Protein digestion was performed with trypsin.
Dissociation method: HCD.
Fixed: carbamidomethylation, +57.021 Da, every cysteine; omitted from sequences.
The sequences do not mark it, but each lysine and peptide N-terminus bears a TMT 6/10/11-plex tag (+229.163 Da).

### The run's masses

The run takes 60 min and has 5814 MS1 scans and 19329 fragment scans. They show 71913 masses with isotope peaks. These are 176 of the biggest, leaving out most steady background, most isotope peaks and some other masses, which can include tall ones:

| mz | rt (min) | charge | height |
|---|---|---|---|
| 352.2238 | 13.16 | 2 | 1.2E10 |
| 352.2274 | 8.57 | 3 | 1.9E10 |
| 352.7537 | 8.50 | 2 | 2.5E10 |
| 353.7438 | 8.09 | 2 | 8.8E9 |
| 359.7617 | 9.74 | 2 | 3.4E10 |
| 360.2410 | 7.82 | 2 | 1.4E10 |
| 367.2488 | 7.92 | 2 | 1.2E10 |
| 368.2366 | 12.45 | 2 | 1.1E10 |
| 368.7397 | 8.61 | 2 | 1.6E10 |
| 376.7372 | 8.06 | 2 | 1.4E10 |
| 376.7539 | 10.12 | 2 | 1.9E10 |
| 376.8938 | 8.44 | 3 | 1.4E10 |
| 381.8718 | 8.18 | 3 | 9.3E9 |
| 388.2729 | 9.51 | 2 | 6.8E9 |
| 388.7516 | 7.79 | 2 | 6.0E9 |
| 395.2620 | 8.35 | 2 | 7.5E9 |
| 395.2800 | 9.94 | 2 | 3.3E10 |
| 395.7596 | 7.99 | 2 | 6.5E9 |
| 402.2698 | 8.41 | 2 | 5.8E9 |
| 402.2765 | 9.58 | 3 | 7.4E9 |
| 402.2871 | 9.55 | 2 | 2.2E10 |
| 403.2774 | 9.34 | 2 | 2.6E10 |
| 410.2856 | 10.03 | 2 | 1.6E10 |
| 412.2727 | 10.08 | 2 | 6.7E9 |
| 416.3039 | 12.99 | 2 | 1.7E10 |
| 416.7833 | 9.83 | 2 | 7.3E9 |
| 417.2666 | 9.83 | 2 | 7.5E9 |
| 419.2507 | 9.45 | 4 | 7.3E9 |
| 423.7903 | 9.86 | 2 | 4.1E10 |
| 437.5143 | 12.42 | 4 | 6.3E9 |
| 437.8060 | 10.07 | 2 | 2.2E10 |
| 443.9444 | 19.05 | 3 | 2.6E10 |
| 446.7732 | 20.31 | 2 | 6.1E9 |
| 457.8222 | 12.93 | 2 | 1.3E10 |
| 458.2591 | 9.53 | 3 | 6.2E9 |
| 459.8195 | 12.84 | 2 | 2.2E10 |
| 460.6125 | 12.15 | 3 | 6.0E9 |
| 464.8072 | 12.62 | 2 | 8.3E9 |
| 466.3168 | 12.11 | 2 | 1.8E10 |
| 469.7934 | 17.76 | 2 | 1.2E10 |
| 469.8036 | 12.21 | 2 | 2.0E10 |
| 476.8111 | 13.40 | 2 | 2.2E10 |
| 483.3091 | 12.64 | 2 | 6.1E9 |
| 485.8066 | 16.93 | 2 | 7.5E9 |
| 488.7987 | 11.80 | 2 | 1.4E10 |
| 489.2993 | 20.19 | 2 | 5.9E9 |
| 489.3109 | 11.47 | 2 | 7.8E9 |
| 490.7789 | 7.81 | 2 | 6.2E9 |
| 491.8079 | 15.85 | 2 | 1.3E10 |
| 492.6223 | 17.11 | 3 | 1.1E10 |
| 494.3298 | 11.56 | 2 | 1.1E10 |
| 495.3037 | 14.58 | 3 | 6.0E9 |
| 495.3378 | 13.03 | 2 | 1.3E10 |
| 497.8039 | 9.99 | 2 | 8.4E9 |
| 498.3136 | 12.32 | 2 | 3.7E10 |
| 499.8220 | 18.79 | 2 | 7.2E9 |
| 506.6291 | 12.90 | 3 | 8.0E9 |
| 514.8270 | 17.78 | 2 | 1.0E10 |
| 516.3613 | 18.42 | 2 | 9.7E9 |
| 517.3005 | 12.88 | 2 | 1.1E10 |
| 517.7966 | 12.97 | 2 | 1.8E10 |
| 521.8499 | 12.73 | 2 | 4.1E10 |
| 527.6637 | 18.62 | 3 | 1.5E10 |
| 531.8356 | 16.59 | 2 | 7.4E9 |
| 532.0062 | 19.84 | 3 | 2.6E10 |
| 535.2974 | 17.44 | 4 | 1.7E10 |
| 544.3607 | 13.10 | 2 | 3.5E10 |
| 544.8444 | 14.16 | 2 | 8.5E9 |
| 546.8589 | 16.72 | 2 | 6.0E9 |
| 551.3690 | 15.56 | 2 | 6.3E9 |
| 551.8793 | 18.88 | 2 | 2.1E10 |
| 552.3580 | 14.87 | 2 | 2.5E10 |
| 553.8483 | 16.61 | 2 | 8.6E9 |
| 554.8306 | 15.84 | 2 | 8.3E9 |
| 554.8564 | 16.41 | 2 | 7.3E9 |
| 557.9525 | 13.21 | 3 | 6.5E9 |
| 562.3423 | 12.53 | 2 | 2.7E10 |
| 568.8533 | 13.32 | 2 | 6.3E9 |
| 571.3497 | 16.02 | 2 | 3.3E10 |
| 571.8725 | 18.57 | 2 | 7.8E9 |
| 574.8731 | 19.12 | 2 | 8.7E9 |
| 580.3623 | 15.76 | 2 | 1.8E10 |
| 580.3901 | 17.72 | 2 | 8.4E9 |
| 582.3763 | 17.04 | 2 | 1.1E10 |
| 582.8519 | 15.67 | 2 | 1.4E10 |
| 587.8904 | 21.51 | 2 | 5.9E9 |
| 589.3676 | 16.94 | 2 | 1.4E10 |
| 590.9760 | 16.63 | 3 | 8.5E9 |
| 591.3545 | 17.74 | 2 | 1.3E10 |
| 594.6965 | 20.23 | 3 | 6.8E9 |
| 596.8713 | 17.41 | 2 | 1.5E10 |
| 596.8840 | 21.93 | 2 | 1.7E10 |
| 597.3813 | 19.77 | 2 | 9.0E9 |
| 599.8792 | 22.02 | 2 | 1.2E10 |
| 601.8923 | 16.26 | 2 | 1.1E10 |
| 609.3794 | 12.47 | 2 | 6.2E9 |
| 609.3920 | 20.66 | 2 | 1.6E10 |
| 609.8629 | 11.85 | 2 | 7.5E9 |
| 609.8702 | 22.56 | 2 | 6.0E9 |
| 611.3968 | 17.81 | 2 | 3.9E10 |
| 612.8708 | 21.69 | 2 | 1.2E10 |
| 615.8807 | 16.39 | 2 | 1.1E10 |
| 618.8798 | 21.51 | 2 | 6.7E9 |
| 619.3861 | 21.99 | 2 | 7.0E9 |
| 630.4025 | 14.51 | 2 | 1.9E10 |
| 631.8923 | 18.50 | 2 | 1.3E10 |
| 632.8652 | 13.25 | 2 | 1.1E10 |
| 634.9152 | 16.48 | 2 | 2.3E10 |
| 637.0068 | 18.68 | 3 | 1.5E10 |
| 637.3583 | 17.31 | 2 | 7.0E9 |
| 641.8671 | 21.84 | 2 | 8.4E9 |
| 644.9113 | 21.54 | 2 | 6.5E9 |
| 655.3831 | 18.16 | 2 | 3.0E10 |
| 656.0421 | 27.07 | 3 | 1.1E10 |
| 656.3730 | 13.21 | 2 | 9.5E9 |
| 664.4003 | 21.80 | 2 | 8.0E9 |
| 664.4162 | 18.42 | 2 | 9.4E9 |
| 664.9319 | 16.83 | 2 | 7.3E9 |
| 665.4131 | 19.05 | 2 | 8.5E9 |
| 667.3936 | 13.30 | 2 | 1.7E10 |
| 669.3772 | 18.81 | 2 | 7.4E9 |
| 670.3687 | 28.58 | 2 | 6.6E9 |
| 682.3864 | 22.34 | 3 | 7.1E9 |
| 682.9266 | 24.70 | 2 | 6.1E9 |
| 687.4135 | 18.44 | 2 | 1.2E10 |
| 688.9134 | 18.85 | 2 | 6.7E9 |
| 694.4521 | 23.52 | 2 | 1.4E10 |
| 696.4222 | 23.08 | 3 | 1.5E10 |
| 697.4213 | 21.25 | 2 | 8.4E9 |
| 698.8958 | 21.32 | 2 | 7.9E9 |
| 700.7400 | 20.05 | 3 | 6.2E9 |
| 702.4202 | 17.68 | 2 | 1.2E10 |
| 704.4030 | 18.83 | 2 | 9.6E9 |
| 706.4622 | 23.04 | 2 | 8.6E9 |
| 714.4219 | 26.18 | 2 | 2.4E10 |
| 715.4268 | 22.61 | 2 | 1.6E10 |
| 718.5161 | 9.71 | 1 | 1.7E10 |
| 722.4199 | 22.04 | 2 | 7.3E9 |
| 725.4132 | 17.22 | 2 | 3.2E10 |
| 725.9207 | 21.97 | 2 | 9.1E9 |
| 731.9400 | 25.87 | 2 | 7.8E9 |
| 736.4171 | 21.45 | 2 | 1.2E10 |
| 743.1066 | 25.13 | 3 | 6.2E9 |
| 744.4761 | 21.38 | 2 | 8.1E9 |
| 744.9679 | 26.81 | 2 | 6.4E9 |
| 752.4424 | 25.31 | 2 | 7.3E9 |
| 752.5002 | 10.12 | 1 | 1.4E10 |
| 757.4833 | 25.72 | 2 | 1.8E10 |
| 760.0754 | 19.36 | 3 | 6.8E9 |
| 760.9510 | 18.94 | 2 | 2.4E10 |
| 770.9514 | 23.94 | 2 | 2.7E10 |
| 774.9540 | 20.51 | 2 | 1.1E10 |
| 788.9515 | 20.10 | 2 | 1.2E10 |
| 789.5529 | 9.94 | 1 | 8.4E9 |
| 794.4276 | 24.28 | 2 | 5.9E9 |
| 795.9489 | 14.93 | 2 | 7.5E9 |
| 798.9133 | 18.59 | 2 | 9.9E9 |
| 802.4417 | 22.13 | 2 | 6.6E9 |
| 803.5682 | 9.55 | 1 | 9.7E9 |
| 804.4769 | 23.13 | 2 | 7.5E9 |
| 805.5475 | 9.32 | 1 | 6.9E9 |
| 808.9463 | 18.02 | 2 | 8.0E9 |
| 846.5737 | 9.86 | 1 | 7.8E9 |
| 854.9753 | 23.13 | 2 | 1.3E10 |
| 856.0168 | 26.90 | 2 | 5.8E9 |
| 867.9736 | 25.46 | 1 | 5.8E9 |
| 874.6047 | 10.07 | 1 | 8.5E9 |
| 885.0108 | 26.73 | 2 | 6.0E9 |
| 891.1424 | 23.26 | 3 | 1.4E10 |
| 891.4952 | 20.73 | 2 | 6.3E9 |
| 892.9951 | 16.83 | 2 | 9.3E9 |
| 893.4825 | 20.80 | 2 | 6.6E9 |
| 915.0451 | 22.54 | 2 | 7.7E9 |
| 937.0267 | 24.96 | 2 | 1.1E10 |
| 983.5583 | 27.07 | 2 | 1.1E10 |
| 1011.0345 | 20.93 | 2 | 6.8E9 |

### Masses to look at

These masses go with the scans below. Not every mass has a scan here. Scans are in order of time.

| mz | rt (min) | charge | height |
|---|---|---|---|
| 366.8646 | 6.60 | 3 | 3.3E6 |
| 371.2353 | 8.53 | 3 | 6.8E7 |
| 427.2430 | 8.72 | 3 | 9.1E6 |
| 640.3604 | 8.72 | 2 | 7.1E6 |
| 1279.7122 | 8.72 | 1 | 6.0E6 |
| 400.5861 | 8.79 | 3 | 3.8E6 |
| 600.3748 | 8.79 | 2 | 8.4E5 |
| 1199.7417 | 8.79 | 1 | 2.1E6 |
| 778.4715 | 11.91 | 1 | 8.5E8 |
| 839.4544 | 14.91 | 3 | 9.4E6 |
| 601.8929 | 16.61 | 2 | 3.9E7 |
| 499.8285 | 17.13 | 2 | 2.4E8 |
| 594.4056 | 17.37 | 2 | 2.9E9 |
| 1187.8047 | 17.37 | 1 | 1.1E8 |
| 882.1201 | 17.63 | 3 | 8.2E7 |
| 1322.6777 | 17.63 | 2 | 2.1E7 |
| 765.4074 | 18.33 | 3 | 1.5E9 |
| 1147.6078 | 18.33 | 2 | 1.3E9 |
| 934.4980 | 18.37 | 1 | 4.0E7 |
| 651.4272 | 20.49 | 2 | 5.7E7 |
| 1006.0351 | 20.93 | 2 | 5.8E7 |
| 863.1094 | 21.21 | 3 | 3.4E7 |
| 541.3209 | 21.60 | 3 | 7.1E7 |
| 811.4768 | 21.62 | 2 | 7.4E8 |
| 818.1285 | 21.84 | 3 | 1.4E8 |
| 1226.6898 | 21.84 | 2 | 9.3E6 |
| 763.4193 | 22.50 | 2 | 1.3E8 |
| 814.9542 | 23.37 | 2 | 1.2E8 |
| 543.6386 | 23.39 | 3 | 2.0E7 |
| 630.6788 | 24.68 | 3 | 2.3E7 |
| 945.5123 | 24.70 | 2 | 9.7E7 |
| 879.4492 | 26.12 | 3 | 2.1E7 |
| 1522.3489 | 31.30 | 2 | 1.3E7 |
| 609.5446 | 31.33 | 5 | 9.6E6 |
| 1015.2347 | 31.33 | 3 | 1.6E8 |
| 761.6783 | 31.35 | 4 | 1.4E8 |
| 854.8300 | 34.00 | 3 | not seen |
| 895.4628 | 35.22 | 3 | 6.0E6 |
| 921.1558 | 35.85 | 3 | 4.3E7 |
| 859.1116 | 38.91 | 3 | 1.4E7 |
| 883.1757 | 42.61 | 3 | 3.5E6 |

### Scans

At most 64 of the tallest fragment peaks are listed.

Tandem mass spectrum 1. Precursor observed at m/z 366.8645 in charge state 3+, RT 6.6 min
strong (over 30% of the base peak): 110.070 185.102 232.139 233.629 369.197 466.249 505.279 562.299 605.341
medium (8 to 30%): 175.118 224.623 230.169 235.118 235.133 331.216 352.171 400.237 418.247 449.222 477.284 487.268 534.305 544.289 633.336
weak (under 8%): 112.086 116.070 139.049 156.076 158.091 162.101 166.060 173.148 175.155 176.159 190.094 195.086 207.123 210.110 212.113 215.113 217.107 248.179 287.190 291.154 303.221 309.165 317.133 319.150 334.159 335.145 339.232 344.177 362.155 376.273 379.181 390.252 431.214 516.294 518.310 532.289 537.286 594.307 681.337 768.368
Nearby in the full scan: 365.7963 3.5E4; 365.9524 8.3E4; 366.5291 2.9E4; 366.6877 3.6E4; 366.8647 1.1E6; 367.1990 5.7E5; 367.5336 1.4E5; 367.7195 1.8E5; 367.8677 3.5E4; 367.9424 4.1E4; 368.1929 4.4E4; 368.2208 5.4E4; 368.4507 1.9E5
Interpreted peaks: 175.118 y1 +R, 232.139 y2 +G, 369.197 y3 +H, 185.102 y3++, 466.249 y4 +P, 233.629 y4++, 537.286 y5 +A, 594.307 y6 +G, 681.337 y7 +S, 768.368 y8 +S, 331.216 b1 +T, 418.247 b2 +S, 505.279 b3 +S, 562.299 b4 +G, 633.336 b5 +A, 158.091 y1-NH3, 215.113 y2-NH3, 352.171 y3-NH3, 449.222 y4-NH3, 400.237 b2-H2O, 487.268 b3-H2O, 544.289 b4-H2O, 303.221 a1, 390.252 a2, 477.284 a3, 534.305 a4, 605.341 a5, 195.086 internal HG, 207.123 internal PH-CO, 235.118 internal PH, 110.070 Imm-H, 112.086 Imm-R-NH3, 230.169 whole tag
Putative IDs:
  TSSGAPHGR (almost certain, 99%)

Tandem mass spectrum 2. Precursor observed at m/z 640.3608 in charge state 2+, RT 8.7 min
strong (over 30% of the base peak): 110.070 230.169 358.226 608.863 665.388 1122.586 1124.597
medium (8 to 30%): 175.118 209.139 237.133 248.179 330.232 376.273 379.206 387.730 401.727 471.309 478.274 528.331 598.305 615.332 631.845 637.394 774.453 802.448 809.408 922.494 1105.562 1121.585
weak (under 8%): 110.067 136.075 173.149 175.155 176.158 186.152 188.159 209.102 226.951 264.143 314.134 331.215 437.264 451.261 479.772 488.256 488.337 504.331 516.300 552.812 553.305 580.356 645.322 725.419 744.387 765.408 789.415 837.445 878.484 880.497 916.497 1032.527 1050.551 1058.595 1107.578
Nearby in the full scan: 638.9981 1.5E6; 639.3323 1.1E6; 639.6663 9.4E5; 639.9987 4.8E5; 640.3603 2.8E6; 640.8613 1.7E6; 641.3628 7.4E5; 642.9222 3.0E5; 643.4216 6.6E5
Interpreted peaks: 175.118 y1 +R, 379.206 y3 +GF, 478.274 y4 +V, 615.332 y5 +H, 809.408 y7 +GH, 922.494 y8 +L, 358.226 b1 +Q, 471.309 b2 +L, 528.331 b3 +G, 665.388 b4 +H, 802.448 b5 +H, 401.727 b5++, 451.261 b6++ +V, 479.772 b7++ +G, 553.305 b8++ +F, 598.305 y5-NH3, 330.232 a1, 637.394 a4, 774.453 a5, 631.845 prec-NH3++, 209.139 internal HV-CO, 237.133 internal HV, 110.070 Imm-H, 230.169 whole tag
Putative IDs:
  QLGHHVGFR (almost certain, 99%)

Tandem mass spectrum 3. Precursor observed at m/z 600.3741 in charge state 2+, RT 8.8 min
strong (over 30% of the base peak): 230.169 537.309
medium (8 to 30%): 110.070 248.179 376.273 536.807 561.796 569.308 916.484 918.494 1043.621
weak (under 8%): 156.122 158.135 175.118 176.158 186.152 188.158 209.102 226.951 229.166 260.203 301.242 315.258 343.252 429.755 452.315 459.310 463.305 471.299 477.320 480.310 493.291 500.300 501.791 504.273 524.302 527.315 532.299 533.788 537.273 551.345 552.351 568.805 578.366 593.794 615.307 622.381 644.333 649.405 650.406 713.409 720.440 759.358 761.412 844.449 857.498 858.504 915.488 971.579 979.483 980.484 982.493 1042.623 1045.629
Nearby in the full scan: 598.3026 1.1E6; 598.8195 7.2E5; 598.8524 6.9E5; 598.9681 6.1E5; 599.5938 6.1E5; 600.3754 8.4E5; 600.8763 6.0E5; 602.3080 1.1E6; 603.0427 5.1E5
Interpreted peaks: 376.273 y1 +K, 477.320 y2 +T, 578.366 y3 +T, 649.405 y4 +A, 720.440 y5 +A, 857.498 y6 +H, 343.252 b1 +L, 480.310 b2 +H, 551.345 b3 +A, 622.381 b4 +A, 459.310 y2-H2O, 315.258 a1, 452.315 a2, 110.070 Imm-H, 230.169 whole tag
Putative IDs:
  LHAATTK (almost certain, 99%)

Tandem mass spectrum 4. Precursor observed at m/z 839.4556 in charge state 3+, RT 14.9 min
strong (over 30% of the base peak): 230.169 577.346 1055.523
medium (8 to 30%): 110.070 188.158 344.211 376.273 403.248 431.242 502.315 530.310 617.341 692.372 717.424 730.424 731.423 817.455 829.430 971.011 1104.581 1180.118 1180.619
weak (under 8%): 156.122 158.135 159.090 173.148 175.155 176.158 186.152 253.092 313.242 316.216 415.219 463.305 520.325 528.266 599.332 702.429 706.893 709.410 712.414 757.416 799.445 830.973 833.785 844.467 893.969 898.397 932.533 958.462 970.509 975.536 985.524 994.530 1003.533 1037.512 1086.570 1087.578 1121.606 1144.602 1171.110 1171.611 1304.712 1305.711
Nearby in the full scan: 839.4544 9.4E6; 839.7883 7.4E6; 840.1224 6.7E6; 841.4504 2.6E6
Interpreted peaks: 376.273 y1 +K, 463.305 y2 +S, 520.325 y3 +G, 577.346 y4 +G, 692.372 y5 +D, 829.430 y6 +H, 415.219 y6++, 1055.523 y8 +PE, 528.266 y8++, 706.893 y9++ +K, 757.416 y10++ +T, 893.969 y12++ +SW, 344.211 b1 +N, 431.242 b2 +S, 530.310 b3 +V, 617.341 b4 +S, 730.424 b5 +L, 817.455 b6 +S, 1003.533 b7 +W, 1104.581 b8 +T, 731.423 b9++ +K, 844.467 b11++ +PE, 970.509 b13++ +HD, 1037.512 y8-H2O, 599.332 b4-H2O, 712.414 b5-H2O, 799.445 b6-H2O, 985.524 b7-H2O, 1086.570 b8-H2O, 316.216 a1, 403.248 a2, 502.315 a3, 702.429 a5, 975.536 a7, 833.785 prec-NH3+++, 253.092 internal HD, 110.070 Imm-H, 159.090 Imm-W, 230.169 whole tag, 971.011 b13++ 13C
Putative IDs:
  NSVSLSWTKPEHDGGSK (almost certain, 99%)

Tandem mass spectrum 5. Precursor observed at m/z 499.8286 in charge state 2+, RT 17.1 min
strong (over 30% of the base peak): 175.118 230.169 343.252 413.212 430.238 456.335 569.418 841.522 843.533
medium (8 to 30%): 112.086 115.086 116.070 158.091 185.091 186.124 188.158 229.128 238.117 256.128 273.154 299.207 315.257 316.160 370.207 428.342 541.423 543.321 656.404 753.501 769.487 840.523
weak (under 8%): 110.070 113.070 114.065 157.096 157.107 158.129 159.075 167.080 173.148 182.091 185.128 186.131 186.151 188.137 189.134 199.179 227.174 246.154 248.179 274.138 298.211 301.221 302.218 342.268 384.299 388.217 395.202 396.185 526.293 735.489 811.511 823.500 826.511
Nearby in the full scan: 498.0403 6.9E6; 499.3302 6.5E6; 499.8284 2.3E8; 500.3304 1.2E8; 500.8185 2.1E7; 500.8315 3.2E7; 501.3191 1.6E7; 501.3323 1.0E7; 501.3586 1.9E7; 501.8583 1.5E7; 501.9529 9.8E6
Interpreted peaks: 175.118 y1 +R, 246.154 y2 +A, 430.238 y4 +PS, 543.321 y5 +I, 656.404 y6 +L, 343.252 b1 +L, 456.335 b2 +L, 569.418 b3 +I, 753.501 b5 +PS, 157.107 y1-H2O, 158.091 y1-NH3, 229.128 y2-NH3, 316.160 y3-NH3, 413.212 y4-NH3, 526.293 y5-NH3, 735.489 b5-H2O, 315.257 a1, 428.342 a2, 541.423 a3, 157.096 internal PS-CO, 159.075 internal SA, 167.080 internal PS-H2O, 185.091 internal PS, 199.179 internal LI-CO, 227.174 internal LI, 238.117 internal PSA-H2O, 256.128 internal PSA, 112.086 Imm-R-NH3, 230.169 whole tag
Putative IDs:
  LLIPSAR (highly likely, 90%)

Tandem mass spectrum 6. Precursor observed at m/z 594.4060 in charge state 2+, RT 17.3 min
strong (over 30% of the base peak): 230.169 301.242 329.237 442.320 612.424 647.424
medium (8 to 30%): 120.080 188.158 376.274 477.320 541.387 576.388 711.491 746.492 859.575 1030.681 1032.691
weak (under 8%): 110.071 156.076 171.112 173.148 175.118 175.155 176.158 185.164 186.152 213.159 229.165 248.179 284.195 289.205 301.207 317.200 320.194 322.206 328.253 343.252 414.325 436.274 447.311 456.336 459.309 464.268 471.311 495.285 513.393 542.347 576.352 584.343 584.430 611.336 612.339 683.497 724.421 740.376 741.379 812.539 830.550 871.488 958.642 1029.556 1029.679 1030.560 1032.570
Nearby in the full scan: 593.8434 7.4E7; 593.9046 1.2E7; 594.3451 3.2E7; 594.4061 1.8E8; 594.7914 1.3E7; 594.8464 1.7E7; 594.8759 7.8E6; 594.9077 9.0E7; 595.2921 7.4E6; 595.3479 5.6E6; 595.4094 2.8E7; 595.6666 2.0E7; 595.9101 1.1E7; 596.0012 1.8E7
Interpreted peaks: 376.274 y1 +K, 477.320 y2 +T, 576.388 y3 +V, 647.424 y4 +A, 746.492 y5 +V, 859.575 y6 +L, 329.237 b1 +V, 442.320 b2 +L, 541.387 b3 +V, 612.424 b4 +A, 711.491 b5 +V, 812.539 b6 +T, 459.309 y2-H2O, 301.242 a1, 414.325 a2, 513.393 a3, 584.430 a4, 683.497 a5, 171.112 internal VA, 185.164 internal LV-CO, 213.159 internal LV, 284.195 internal LVA, 230.169 whole tag
Putative IDs:
  VLVAVTK (almost certain, 99%)

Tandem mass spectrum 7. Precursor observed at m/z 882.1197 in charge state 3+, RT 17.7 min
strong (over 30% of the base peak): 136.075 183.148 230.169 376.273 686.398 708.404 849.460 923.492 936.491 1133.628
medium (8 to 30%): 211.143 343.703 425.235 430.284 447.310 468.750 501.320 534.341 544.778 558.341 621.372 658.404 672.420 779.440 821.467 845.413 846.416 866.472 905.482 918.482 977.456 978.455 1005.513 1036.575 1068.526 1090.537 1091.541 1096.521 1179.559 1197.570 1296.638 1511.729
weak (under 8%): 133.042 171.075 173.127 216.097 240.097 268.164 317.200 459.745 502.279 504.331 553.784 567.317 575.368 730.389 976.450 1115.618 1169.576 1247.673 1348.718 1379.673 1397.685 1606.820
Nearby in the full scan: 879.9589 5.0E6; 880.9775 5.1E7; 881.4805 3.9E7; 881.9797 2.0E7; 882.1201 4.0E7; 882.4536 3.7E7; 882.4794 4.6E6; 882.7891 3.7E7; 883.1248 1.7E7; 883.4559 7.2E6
Interpreted peaks: 376.273 y1 +K, 447.310 y2 +A, 534.341 y3 +S, 621.372 y4 +S, 708.404 y5 +S, 779.440 y6 +A, 866.472 y7 +S, 923.492 y8 +G, 1036.575 y9 +I, 1133.628 y10 +P, 567.317 y10++, 1247.673 y11 +N, 1348.718 y12 +T, 317.200 b1 +S, 430.284 b2 +L, 501.320 b3 +A, 558.341 b4 +G, 686.398 b5 +Q, 849.460 b6 +Y, 936.491 b7 +S, 1096.521 b8 +C, 1197.570 b9 +T, 1296.638 b10 +V, 1397.685 b11 +T, 1511.729 b12 +N, 905.482 y8-H2O, 1115.618 y10-H2O, 846.416 y15-NH3++, 918.482 b7-H2O, 1179.559 b9-H2O, 1379.673 b11-H2O, 658.404 a5, 821.467 a6, 1068.526 a8, 1169.576 a9, 183.148 internal PI-CO, 211.143 internal PI, 216.097 internal TN, 268.164 internal PIG, 133.042 Imm-C(cam), 136.075 Imm-Y, 230.169 whole tag
Putative IDs:
  SLAGQYSCTVTNPIGSASSSAK (almost certain, 99%)

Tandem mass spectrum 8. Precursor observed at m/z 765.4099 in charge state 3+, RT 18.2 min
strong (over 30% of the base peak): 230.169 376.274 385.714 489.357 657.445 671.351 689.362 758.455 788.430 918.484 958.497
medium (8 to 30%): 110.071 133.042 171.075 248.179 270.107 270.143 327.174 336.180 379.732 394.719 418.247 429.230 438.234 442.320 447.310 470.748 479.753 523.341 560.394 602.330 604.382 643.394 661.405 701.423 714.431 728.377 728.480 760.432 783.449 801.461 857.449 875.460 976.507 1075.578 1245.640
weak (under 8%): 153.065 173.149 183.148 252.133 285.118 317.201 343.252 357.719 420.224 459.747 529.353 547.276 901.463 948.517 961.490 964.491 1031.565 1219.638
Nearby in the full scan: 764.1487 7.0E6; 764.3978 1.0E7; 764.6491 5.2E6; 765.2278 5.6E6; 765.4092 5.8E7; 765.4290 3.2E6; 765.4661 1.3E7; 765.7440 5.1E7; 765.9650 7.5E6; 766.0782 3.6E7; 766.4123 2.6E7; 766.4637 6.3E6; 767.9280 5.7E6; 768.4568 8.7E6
Interpreted peaks: 376.274 y1 +K, 489.357 y2 +L, 604.382 y3 +D, 661.405 y4 +G, 758.455 y5 +P, 379.732 y5++, 918.484 y6 +C, 459.747 y6++, 1031.565 y7 +I, 1219.638 y9 +ST, 317.201 b1 +S, 418.247 b2 +T, 602.330 b4 +PS, 689.362 b5 +S, 788.430 b6 +V, 875.460 b7 +S, 976.507 b8 +T, 1075.578 b9 +V, 643.394 y4-H2O, 901.463 y6-NH3, 671.351 b5-H2O, 857.449 b7-H2O, 958.497 b8-H2O, 1245.640 b11-H2O, 760.432 a6, 948.517 a8, 270.107 internal PGD, 133.042 Imm-C(cam), 230.169 whole tag
Putative IDs:
  STPSSVSTVSTICPGDLK (almost certain, 99%)

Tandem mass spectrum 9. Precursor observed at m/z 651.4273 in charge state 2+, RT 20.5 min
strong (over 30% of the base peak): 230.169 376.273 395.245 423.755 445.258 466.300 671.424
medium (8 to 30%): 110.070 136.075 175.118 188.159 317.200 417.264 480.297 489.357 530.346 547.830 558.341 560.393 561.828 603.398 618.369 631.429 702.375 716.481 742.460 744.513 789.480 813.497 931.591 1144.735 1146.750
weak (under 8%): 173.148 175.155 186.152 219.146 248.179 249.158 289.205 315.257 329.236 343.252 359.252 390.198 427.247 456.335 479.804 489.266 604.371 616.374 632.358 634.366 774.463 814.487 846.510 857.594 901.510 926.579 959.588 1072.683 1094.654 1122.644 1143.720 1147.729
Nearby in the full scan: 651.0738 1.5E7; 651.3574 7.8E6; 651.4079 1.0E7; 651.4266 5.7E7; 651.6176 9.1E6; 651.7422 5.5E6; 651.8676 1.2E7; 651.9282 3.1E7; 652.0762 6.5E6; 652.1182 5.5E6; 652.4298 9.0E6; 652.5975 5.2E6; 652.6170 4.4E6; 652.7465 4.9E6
Interpreted peaks: 376.273 y1 +K, 489.357 y2 +L, 560.393 y3 +A, 631.429 y4 +A, 744.513 y5 +L, 857.594 y6 +I, 317.200 b1 +S, 445.258 b2 +Q, 558.341 b3 +I, 671.424 b4 +L, 742.460 b5 +A, 813.497 b6 +A, 926.579 b7 +L, 427.247 b2-H2O, 289.205 a1, 417.264 a2, 530.346 a3, 230.169 whole tag
Putative IDs:
  SQILAALK (almost certain, 99%)

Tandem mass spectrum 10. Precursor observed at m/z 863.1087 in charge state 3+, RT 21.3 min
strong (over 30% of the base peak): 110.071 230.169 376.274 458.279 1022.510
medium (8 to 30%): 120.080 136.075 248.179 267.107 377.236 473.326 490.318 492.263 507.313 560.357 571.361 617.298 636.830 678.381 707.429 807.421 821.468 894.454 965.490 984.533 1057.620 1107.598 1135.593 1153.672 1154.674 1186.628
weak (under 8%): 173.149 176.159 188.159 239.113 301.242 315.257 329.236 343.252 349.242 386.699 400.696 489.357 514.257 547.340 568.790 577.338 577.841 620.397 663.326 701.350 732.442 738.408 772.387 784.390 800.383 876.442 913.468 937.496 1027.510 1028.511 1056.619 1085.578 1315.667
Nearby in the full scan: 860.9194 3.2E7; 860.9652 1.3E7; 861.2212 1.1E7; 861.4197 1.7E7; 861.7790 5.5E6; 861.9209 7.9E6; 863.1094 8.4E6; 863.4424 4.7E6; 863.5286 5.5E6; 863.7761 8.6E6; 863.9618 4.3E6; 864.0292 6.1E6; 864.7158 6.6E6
Interpreted peaks: 376.274 y1 +K, 507.313 y2 +M, 620.397 y3 +I, 707.429 y4 +S, 821.468 y5 +N, 984.533 y6 +Y, 1085.578 y7 +T, 1186.628 y8 +T, 1315.667 y9 +E, 377.236 b1 +F, 490.318 b2 +I, 547.340 b3 +G, 678.381 b4 +M, 807.421 b5 +E, 894.454 b6 +S, 965.490 b7 +A, 1022.510 b8 +G, 1135.593 b9 +I, 636.830 b10++ +H, 701.350 b11++ +E, 876.442 b6-H2O, 349.242 a1, 937.496 a7, 1107.598 a9, 239.113 internal HE-CO, 267.107 internal HE, 110.071 Imm-H, 120.080 Imm-F, 136.075 Imm-Y, 230.169 whole tag
Putative IDs:
  FIGMESAGIHETTYNSIMK (almost certain, 99%)

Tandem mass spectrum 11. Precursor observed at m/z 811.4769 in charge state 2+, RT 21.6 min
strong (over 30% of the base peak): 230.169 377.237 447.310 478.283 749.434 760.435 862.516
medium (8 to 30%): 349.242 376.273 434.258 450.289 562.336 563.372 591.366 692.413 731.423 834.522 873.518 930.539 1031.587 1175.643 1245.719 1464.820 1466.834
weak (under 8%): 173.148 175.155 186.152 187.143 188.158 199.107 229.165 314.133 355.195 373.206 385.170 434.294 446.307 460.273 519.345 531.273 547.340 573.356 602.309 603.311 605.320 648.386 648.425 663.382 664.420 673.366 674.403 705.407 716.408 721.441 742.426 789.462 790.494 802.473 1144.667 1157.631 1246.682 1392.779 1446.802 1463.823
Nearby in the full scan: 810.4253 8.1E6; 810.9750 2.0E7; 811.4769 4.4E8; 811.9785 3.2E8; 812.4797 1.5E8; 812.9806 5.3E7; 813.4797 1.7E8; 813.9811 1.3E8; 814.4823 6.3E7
Interpreted peaks: 376.273 y1 +K, 447.310 y2 +A, 562.336 y3 +D, 663.382 y4 +T, 760.435 y5 +P, 873.518 y6 +L, 930.539 y7 +G, 1031.587 y8 +T, 1144.667 y9 +I, 1245.719 y10 +T, 377.237 b1 +F, 478.283 b2 +T, 591.366 b3 +I, 692.413 b4 +T, 749.434 b5 +G, 862.516 b6 +L, 1175.643 b9 +PTD, 1246.682 b10 +A, 742.426 y5-H2O, 460.273 b2-H2O, 573.356 b3-H2O, 674.403 b4-H2O, 731.423 b5-H2O, 1157.631 b9-H2O, 349.242 a1, 450.289 a2, 563.372 a3, 664.420 a4, 721.441 a5, 834.522 a6, 802.473 prec-H2O++, 199.107 internal PT, 314.133 internal PTD, 373.206 internal TITG, 385.170 internal PTDA, 230.169 whole tag
Putative IDs:
  FTITGLPTDAK (almost certain, 99%)

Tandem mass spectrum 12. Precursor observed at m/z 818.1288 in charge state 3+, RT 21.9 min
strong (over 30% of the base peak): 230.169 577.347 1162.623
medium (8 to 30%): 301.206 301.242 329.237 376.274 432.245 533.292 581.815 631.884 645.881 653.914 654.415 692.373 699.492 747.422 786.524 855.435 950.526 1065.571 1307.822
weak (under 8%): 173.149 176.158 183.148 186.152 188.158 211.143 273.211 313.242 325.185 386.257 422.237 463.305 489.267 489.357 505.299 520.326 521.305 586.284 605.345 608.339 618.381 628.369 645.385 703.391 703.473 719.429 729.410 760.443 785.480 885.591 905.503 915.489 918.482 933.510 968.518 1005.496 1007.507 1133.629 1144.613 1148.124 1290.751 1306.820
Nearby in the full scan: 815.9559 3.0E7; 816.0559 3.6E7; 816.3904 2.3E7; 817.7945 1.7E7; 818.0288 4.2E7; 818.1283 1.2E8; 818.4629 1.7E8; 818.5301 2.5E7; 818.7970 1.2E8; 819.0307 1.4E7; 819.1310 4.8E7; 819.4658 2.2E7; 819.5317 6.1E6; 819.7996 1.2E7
Interpreted peaks: 376.274 y1 +K, 463.305 y2 +S, 520.326 y3 +G, 577.347 y4 +G, 692.373 y5 +D, 855.435 y6 +Y, 968.518 y7 +L, 1065.571 y8 +P, 1162.623 y9 +P, 581.815 y9++, 760.443 y10++ +K, 301.206 b1 +A, 432.245 b2 +M, 533.292 b3 +T, 747.422 b5 +IT, 1290.751 b7 +WK, 645.881 b7++, 1144.613 y9-H2O, 628.369 b4-H2O, 729.410 b5-H2O, 915.489 b6-H2O, 273.211 a1, 505.299 a3, 719.429 a5, 183.148 internal PL-CO, 211.143 internal PL, 586.284 internal PPLYD, 645.385 internal TWK, 230.169 whole tag
Putative IDs:
  AMTITWKPPLYDGGSK (almost certain, 99%)

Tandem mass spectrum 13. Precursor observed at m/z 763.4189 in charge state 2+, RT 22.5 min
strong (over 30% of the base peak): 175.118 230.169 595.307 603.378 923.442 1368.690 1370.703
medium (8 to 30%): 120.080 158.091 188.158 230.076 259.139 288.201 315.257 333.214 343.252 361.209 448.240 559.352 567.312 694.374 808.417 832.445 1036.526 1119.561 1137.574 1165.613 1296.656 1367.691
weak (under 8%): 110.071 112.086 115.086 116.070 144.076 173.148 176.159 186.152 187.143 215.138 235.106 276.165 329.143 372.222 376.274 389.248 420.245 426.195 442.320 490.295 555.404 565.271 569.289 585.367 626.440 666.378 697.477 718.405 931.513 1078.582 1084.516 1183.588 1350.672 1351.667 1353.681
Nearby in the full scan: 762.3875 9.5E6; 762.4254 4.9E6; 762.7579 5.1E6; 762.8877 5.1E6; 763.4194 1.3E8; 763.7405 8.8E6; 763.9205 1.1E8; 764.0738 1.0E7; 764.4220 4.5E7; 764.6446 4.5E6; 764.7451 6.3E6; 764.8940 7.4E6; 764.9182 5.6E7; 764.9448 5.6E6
Interpreted peaks: 175.118 y1 +R, 1084.516 y9, 1183.588 y10 +V, 343.252 b1 +L, 442.320 b2 +V, 555.404 b3 +L, 626.440 b4 +A, 697.477 b5 +A, 158.091 y1-NH3, 565.271 y4-NH3, 315.257 a1, 112.086 Imm-R-NH3, 120.080 Imm-F, 230.169 whole tag
Putative IDs:
  LVLAACSPYFR (almost certain, 99%)

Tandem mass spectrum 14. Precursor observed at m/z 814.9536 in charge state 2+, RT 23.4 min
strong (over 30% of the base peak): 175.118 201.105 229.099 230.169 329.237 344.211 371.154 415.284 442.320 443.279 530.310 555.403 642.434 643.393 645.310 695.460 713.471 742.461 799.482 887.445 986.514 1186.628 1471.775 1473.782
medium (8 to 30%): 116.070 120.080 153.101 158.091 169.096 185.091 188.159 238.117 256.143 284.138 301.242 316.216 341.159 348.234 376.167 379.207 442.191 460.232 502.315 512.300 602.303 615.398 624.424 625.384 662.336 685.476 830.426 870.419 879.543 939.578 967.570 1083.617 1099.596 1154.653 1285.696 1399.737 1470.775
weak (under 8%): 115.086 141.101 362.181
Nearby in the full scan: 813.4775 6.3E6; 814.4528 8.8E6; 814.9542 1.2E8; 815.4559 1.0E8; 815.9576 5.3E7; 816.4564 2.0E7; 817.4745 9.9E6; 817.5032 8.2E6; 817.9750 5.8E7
Interpreted peaks: 175.118 y1 +R, 379.207 y3 +GF, 662.336 y5 +PW, 830.426 y7 +PA, 887.445 y8 +G, 986.514 y9 +V, 1099.596 y10 +L, 1186.628 y11 +S, 1285.696 y12 +V, 344.211 b1 +N, 443.279 b2 +V, 530.310 b3 +S, 643.393 b4 +L, 742.461 b5 +V, 799.482 b6 +G, 967.570 b8 +PA, 158.091 y1-NH3, 362.181 y3-NH3, 645.310 y5-NH3, 870.419 y8-NH3, 512.300 b3-H2O, 625.384 b4-H2O, 316.216 a1, 415.284 a2, 502.315 a3, 615.398 a4, 939.578 a8, 141.101 internal PA-CO, 169.096 internal PA, 256.143 internal PW-CO, 284.138 internal PW, 341.159 internal PWG, 120.080 Imm-F, 230.169 whole tag
Putative IDs:
  NVSLVGPAPWGFR (almost certain, 99%)

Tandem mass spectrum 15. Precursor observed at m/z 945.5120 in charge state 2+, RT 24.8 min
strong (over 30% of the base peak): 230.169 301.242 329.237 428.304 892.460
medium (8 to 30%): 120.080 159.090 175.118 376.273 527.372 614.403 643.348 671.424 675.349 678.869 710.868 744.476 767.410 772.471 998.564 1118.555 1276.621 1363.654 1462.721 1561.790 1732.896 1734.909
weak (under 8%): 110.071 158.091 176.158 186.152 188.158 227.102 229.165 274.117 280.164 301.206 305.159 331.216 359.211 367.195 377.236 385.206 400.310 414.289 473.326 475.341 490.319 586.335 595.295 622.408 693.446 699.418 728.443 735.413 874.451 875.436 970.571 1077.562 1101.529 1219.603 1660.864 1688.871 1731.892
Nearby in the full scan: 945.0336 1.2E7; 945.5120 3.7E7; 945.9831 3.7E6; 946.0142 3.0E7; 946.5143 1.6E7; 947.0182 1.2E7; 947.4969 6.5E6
Interpreted peaks: 175.118 y1 +R, 595.295 y4 +SWF, 892.460 y7 +PSL, 1118.555 y9 +PE, 1219.603 y10 +T, 1276.621 y11 +G, 1363.654 y12 +S, 1462.721 y13 +V, 1561.790 y14 +V, 329.237 b1 +V, 428.304 b2 +V, 527.372 b3 +V, 614.403 b4 +S, 671.424 b5 +G, 772.471 b6 +T, 998.564 b8 +PE, 158.091 y1-NH3, 305.159 y2-NH3, 874.451 y7-H2O, 875.436 y7-NH3, 1101.529 y9-NH3, 301.242 a1, 400.310 a2, 744.476 a6, 970.571 a8, 227.102 internal PE, 274.117 internal SW, 385.206 internal PSLS, 120.080 Imm-F, 159.090 Imm-W, 230.169 whole tag
Putative IDs:
  VVVSGTPEPSLSWFR (almost certain, 99%)

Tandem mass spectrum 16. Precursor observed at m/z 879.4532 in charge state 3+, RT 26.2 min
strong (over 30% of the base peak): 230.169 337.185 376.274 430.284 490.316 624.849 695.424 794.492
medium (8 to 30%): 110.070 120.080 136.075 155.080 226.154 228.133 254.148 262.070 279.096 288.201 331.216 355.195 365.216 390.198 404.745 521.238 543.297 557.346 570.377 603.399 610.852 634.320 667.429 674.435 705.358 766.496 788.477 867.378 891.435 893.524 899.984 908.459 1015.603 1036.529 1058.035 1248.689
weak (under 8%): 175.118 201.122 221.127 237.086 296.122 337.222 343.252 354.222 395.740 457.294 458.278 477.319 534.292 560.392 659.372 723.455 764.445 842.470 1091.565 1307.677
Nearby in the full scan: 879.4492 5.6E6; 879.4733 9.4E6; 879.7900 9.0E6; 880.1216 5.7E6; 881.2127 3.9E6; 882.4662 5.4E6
Interpreted peaks: 296.122 y2 +NY, 390.198 b1 +C, 521.238 b2 +M, 634.320 b3 +L, 705.358 b4 +A, 891.435 b5 +W, 1248.689 b6 +K, 624.849 b6++, 842.470 b10++, 899.984 b11++ +D, 1058.035 b15++, 279.096 y2-NH3, 136.075 Imm-Y, 230.169 whole tag
Putative IDs:
  CMLAWKPPLQDGGSDIINY (almost certain, 99%)

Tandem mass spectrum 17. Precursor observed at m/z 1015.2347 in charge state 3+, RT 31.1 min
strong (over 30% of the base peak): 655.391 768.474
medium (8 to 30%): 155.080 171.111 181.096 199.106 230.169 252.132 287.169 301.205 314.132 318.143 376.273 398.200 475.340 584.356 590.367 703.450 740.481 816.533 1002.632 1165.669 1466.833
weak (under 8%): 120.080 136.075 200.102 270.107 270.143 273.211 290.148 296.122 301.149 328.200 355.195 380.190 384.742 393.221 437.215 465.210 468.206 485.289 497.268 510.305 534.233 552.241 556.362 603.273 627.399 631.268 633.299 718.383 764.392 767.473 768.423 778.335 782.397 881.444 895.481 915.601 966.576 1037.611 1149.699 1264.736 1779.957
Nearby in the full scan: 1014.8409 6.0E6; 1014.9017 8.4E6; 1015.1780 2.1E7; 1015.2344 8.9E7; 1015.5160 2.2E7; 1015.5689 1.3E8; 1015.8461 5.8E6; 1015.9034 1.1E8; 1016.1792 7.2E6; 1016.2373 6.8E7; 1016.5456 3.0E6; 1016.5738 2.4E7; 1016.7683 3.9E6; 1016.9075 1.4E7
Interpreted peaks: 376.273 y1 +K, 475.340 y2 +V, 590.367 y3 +D, 703.450 y4 +L, 816.533 y5 +L, 915.601 y6 +V, 1002.632 y7 +S, 1149.699 y8 +F, 1466.833 y11 +PGY, 1779.957 y14 +PTD, 301.205 b1 +A, 485.289 b3 +PS, 584.356 b4 +V, 655.391 b5 +A, 768.474 b6 +L, 966.576 b8 +PT, 1037.611 b9 +A, 1165.669 b10 +Q, 1264.736 b11 +V, 273.211 a1, 556.362 a4, 627.399 a5, 740.481 a6, 155.080 internal PG, 171.111 internal VA, 181.096 internal PT-H2O, 199.106 internal PT, 200.102 internal AQ, 252.132 internal PTA-H2O, 270.107 internal DPG, 270.143 internal PTA, 296.122 internal PTD-H2O, 301.149 internal TAQ, 314.132 internal PTD, 318.143 internal PGY, 355.195 internal PSVA, 398.200 internal PTAQ, 465.210 internal PGYF, 468.206 internal PTDPG, 497.268 internal PTAQV, 552.241 internal PGYFS, 631.268 internal PTDPGY, 120.080 Imm-F, 136.075 Imm-Y, 230.169 whole tag
Putative IDs:
  APSVALPTAQVPTDPGYFSVLLDVK (almost certain, 99%)

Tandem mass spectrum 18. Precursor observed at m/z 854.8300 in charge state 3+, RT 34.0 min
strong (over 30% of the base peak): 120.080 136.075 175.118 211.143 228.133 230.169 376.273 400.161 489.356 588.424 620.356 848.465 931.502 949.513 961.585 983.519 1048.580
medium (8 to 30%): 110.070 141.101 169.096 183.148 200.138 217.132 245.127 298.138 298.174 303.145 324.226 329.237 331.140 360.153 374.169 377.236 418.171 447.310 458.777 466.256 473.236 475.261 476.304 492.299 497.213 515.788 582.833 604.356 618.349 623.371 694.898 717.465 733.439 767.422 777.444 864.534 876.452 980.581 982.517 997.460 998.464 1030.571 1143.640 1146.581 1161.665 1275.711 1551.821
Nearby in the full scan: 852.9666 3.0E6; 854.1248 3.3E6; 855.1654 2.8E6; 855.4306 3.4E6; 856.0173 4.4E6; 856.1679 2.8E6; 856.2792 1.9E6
Interpreted peaks: 376.273 y1 +K, 489.356 y2 +I, 588.424 y3 +V, 717.465 y4 +E, 864.534 y5 +F, 961.585 y6 +P, 329.237 b1 +V, 492.299 b2 +Y, 620.356 b3 +Q, 733.439 b4 +I, 848.465 b5 +D, 949.513 b6 +T, 1048.580 b7 +V, 1161.665 b8 +I, 1275.711 b9 +N, 931.502 b6-H2O, 1030.571 b7-H2O, 200.138 internal IN-CO, 217.132 internal PF-CO, 228.133 internal IN, 245.127 internal PF, 374.169 internal PFE, 473.236 internal VPFE, 120.080 Imm-F, 136.075 Imm-Y, 230.169 whole tag
Putative IDs:
  VYQIDTVINLNVPFEVIK (almost certain, 99%)

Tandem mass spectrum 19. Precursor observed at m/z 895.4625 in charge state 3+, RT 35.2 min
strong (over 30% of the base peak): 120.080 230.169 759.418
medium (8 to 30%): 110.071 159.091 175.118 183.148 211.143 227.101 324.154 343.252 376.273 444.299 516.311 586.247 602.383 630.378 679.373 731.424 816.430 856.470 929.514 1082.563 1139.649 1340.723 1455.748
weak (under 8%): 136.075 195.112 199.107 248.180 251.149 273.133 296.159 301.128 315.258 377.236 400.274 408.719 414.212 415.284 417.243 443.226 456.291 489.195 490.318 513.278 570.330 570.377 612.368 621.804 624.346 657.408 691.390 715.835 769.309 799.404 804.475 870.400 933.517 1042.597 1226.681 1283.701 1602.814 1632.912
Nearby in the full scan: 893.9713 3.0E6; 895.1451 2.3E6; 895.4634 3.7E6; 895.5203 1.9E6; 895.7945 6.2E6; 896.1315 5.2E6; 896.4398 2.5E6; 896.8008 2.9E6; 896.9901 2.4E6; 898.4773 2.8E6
Interpreted peaks: 175.118 y1 +R, 417.243 y3 +LE, 516.311 y4 +V, 679.373 y5 +Y, 816.430 y6 +H, 408.719 y6++, 929.514 y7 +L, 1042.597 y8 +I, 1139.649 y9 +P, 570.330 y9++, 1226.681 y10 +S, 1283.701 y11 +G, 1340.723 y12 +G, 1455.748 y13 +D, 1602.814 y14 +F, 343.252 b1 +L, 444.299 b2 +T, 630.378 b3 +W, 759.418 b4 +E, 856.470 b5 +P, 1082.563 b7 +PE, 799.404 y6-NH3, 612.368 b3-H2O, 315.258 a1, 602.383 a3, 731.424 a4, 183.148 internal PI-CO, 195.112 internal PP, 199.107 internal EP-CO, 211.143 internal PI, 227.101 internal EP, 251.149 internal LH, 273.133 internal HY-CO, 301.128 internal HY, 324.154 internal EPP, 414.212 internal LHY, 489.195 internal PEFD, 513.278 internal LHYV, 586.247 internal PPEFD, 624.346 internal PILHY, 110.071 Imm-H, 120.080 Imm-F, 136.075 Imm-Y, 159.091 Imm-W, 230.169 whole tag
Putative IDs:
  LTWEPPEFDGGSPILHYVLER (almost certain, 99%)

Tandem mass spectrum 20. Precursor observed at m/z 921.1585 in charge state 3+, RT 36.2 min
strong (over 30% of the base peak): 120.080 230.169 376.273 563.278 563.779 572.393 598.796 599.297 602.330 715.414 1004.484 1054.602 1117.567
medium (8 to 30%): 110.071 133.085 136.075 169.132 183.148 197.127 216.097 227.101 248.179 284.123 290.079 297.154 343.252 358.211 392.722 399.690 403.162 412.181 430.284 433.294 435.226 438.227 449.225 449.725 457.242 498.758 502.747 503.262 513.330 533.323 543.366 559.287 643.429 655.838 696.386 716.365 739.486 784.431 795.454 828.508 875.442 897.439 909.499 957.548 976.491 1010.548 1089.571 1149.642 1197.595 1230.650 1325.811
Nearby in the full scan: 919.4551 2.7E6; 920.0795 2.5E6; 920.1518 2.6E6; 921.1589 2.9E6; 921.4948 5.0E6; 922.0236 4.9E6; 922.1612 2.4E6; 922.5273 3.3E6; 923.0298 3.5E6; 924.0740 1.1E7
Interpreted peaks: 376.273 y1 +K, 572.393 y3 +PV, 643.429 y4 +A, 828.508 y6 +GQ, 957.548 y7 +E, 1054.602 y8 +P, 503.262 b3 +DGT, 602.330 b4 +V, 715.414 b5 +L, 875.442 b6 +C, 1004.484 b7 +E, 1117.567 b8 +L, 1230.650 b9 +I, 976.491 a7, 1089.571 a8, 169.132 internal PV-CO, 197.127 internal PV, 227.101 internal PE, 284.123 internal PEG, 290.079 internal CE, 297.154 internal QAP, 403.162 internal LCE, 412.181 internal PEGQ, 136.075 Imm-Y, 230.169 whole tag
Putative IDs:
  DGTVLCELINSLYPEGQAPVK (almost certain, 99%)
Likely interfering peptide: VGFYVNTFQSIAGLEENFHK, 3+, precursor 920.15. Ions: 513.330 y2, 533.323 b3, 696.386 b4, 795.454 b5, 909.499 b6, 1010.548 b7

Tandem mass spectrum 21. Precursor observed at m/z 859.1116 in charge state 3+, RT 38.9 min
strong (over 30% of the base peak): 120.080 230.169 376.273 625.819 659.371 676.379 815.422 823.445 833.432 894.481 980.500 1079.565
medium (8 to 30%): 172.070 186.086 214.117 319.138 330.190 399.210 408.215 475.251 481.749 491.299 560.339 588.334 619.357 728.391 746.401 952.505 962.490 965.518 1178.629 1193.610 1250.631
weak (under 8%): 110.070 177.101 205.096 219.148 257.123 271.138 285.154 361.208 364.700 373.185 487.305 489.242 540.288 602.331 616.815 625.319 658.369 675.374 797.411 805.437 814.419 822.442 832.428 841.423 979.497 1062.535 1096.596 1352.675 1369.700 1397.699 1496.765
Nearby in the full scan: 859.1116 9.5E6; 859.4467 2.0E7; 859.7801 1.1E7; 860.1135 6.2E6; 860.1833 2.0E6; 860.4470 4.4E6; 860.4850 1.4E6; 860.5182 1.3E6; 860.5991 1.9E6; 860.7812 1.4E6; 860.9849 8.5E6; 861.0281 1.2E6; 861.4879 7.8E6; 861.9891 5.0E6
Interpreted peaks: 376.273 y1 +K, 491.299 y2 +D, 619.357 y3 +Q, 676.379 y4 +G, 823.445 y5 +F, 894.481 y6 +A, 965.518 y7 +A, 540.288 y8++ +N, 1178.629 y9 +V, 361.208 b1 +M, 475.251 b2 +N, 588.334 b3 +L, 659.371 b4 +A, 746.401 b5 +S, 833.432 b6 +S, 980.500 b7 +F, 1079.565 b8 +V, 1193.610 b9 +N, 1250.631 b10 +G, 1397.699 b11 +F, 1496.765 b12 +V, 602.331 y3-NH3, 658.369 y4-H2O, 805.437 y5-H2O, 728.391 b5-H2O, 815.422 b6-H2O, 962.490 b7-H2O, 1062.535 b8-NH3, 560.339 a3, 952.505 a7, 1369.700 a11, 172.070 internal NG, 177.101 internal GF-CO, 186.086 internal NA, 205.096 internal GF, 214.117 internal VN, 257.123 internal NAA, 271.138 internal VNG, 285.154 internal VNA, 319.138 internal NGF, 120.080 Imm-F, 230.169 whole tag
Putative IDs:
  MNLASSFVNGFVNAAFGQDK (almost certain, 99%)

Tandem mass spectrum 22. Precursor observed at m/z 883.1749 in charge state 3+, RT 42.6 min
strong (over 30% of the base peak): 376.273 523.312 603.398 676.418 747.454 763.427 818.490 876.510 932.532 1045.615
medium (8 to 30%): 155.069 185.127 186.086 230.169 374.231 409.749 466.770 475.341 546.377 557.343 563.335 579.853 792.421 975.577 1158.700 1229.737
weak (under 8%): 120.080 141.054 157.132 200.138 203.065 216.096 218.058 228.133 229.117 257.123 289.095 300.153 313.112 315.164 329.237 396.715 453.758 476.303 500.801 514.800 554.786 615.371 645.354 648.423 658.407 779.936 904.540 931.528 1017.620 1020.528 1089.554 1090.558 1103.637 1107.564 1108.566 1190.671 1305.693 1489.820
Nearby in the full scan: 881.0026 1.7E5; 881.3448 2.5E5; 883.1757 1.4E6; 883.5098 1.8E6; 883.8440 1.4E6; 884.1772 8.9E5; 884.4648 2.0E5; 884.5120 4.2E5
Interpreted peaks: 376.273 y1 +K, 475.341 y2 +V, 546.377 y3 +A, 603.398 y4 +G, 763.427 y5 +C, 876.510 y6 +L, 975.577 y7 +V, 1103.637 y8 +Q, 1190.671 y9 +S, 1305.693 y10 +D, 1489.820 y12 +AI, 329.237 b1 +V, 476.303 b2 +F, 563.335 b3 +S, 676.418 b4 +L, 747.454 b5 +A, 818.490 b6 +A, 932.532 b7 +N, 1045.615 b8 +L, 1158.700 b9 +I, 1229.737 b10 +A, 658.407 b4-H2O, 648.423 a4, 904.540 a7, 1017.620 a8, 157.132 internal LA-CO, 185.127 internal LA, 186.086 internal AN, 200.138 internal NL-CO, 203.065 internal DS, 216.096 internal SQ, 218.058 internal CG, 228.133 internal NL, 229.117 internal ID, 257.123 internal AAN, 289.095 internal CGA, 300.153 internal AID, 315.164 internal SQV, 120.080 Imm-F, 230.169 whole tag
Putative IDs:
  VFSLAANLIAIDSQVLCGAVK (almost certain, 99%)

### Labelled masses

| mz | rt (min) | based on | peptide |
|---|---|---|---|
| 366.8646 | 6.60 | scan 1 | TSSGAPHGR |
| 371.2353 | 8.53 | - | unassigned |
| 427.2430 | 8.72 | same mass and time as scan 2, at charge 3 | QLGHHVGFR |
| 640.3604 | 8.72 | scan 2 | QLGHHVGFR |
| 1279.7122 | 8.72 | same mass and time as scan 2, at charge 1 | QLGHHVGFR |
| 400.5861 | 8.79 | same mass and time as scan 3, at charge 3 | LHAATTK |
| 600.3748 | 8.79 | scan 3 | LHAATTK |
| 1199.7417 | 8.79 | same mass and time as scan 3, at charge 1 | LHAATTK |
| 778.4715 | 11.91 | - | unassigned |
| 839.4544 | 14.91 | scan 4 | NSVSLSWTKPEHDGGSK |
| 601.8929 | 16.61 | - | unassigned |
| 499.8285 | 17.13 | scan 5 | LLIPSAR |
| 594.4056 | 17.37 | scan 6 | VLVAVTK |
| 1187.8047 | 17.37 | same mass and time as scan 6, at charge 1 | VLVAVTK |
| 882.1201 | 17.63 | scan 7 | SLAGQYSCTVTNPIGSASSSAK |
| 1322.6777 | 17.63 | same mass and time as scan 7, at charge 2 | SLAGQYSCTVTNPIGSASSSAK |
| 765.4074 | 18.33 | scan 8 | STPSSVSTVSTICPGDLK |
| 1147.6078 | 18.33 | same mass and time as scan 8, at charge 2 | STPSSVSTVSTICPGDLK |
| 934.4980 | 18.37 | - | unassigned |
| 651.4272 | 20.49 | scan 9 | SQILAALK |
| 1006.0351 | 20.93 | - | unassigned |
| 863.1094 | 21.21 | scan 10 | FIGMESAGIHETTYNSIMK |
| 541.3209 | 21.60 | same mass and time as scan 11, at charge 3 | FTITGLPTDAK |
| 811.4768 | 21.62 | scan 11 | FTITGLPTDAK |
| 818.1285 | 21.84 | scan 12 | AMTITWKPPLYDGGSK |
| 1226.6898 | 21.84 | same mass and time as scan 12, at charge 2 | AMTITWKPPLYDGGSK |
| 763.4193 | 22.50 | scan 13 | LVLAACSPYFR |
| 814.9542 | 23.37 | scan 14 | NVSLVGPAPWGFR |
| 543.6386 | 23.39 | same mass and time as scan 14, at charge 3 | NVSLVGPAPWGFR |
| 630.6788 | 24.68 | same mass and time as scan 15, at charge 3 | VVVSGTPEPSLSWFR |
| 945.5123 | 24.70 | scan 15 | VVVSGTPEPSLSWFR |
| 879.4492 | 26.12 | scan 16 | CMLAWKPPLQDGGSDIINY |
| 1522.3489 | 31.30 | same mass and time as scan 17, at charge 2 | APSVALPTAQVPTDPGYFSVLLDVK |
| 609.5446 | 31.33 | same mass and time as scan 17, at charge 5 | APSVALPTAQVPTDPGYFSVLLDVK |
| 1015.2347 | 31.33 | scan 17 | APSVALPTAQVPTDPGYFSVLLDVK |
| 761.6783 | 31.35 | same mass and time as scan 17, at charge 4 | APSVALPTAQVPTDPGYFSVLLDVK |
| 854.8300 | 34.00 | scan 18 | VYQIDTVINLNVPFEVIK |
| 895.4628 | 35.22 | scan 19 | LTWEPPEFDGGSPILHYVLER |
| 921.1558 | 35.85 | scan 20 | DGTVLCELINSLYPEGQAPVK |
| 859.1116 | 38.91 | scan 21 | MNLASSFVNGFVNAAFGQDK |
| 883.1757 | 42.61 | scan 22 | VFSLAANLIAIDSQVLCGAVK |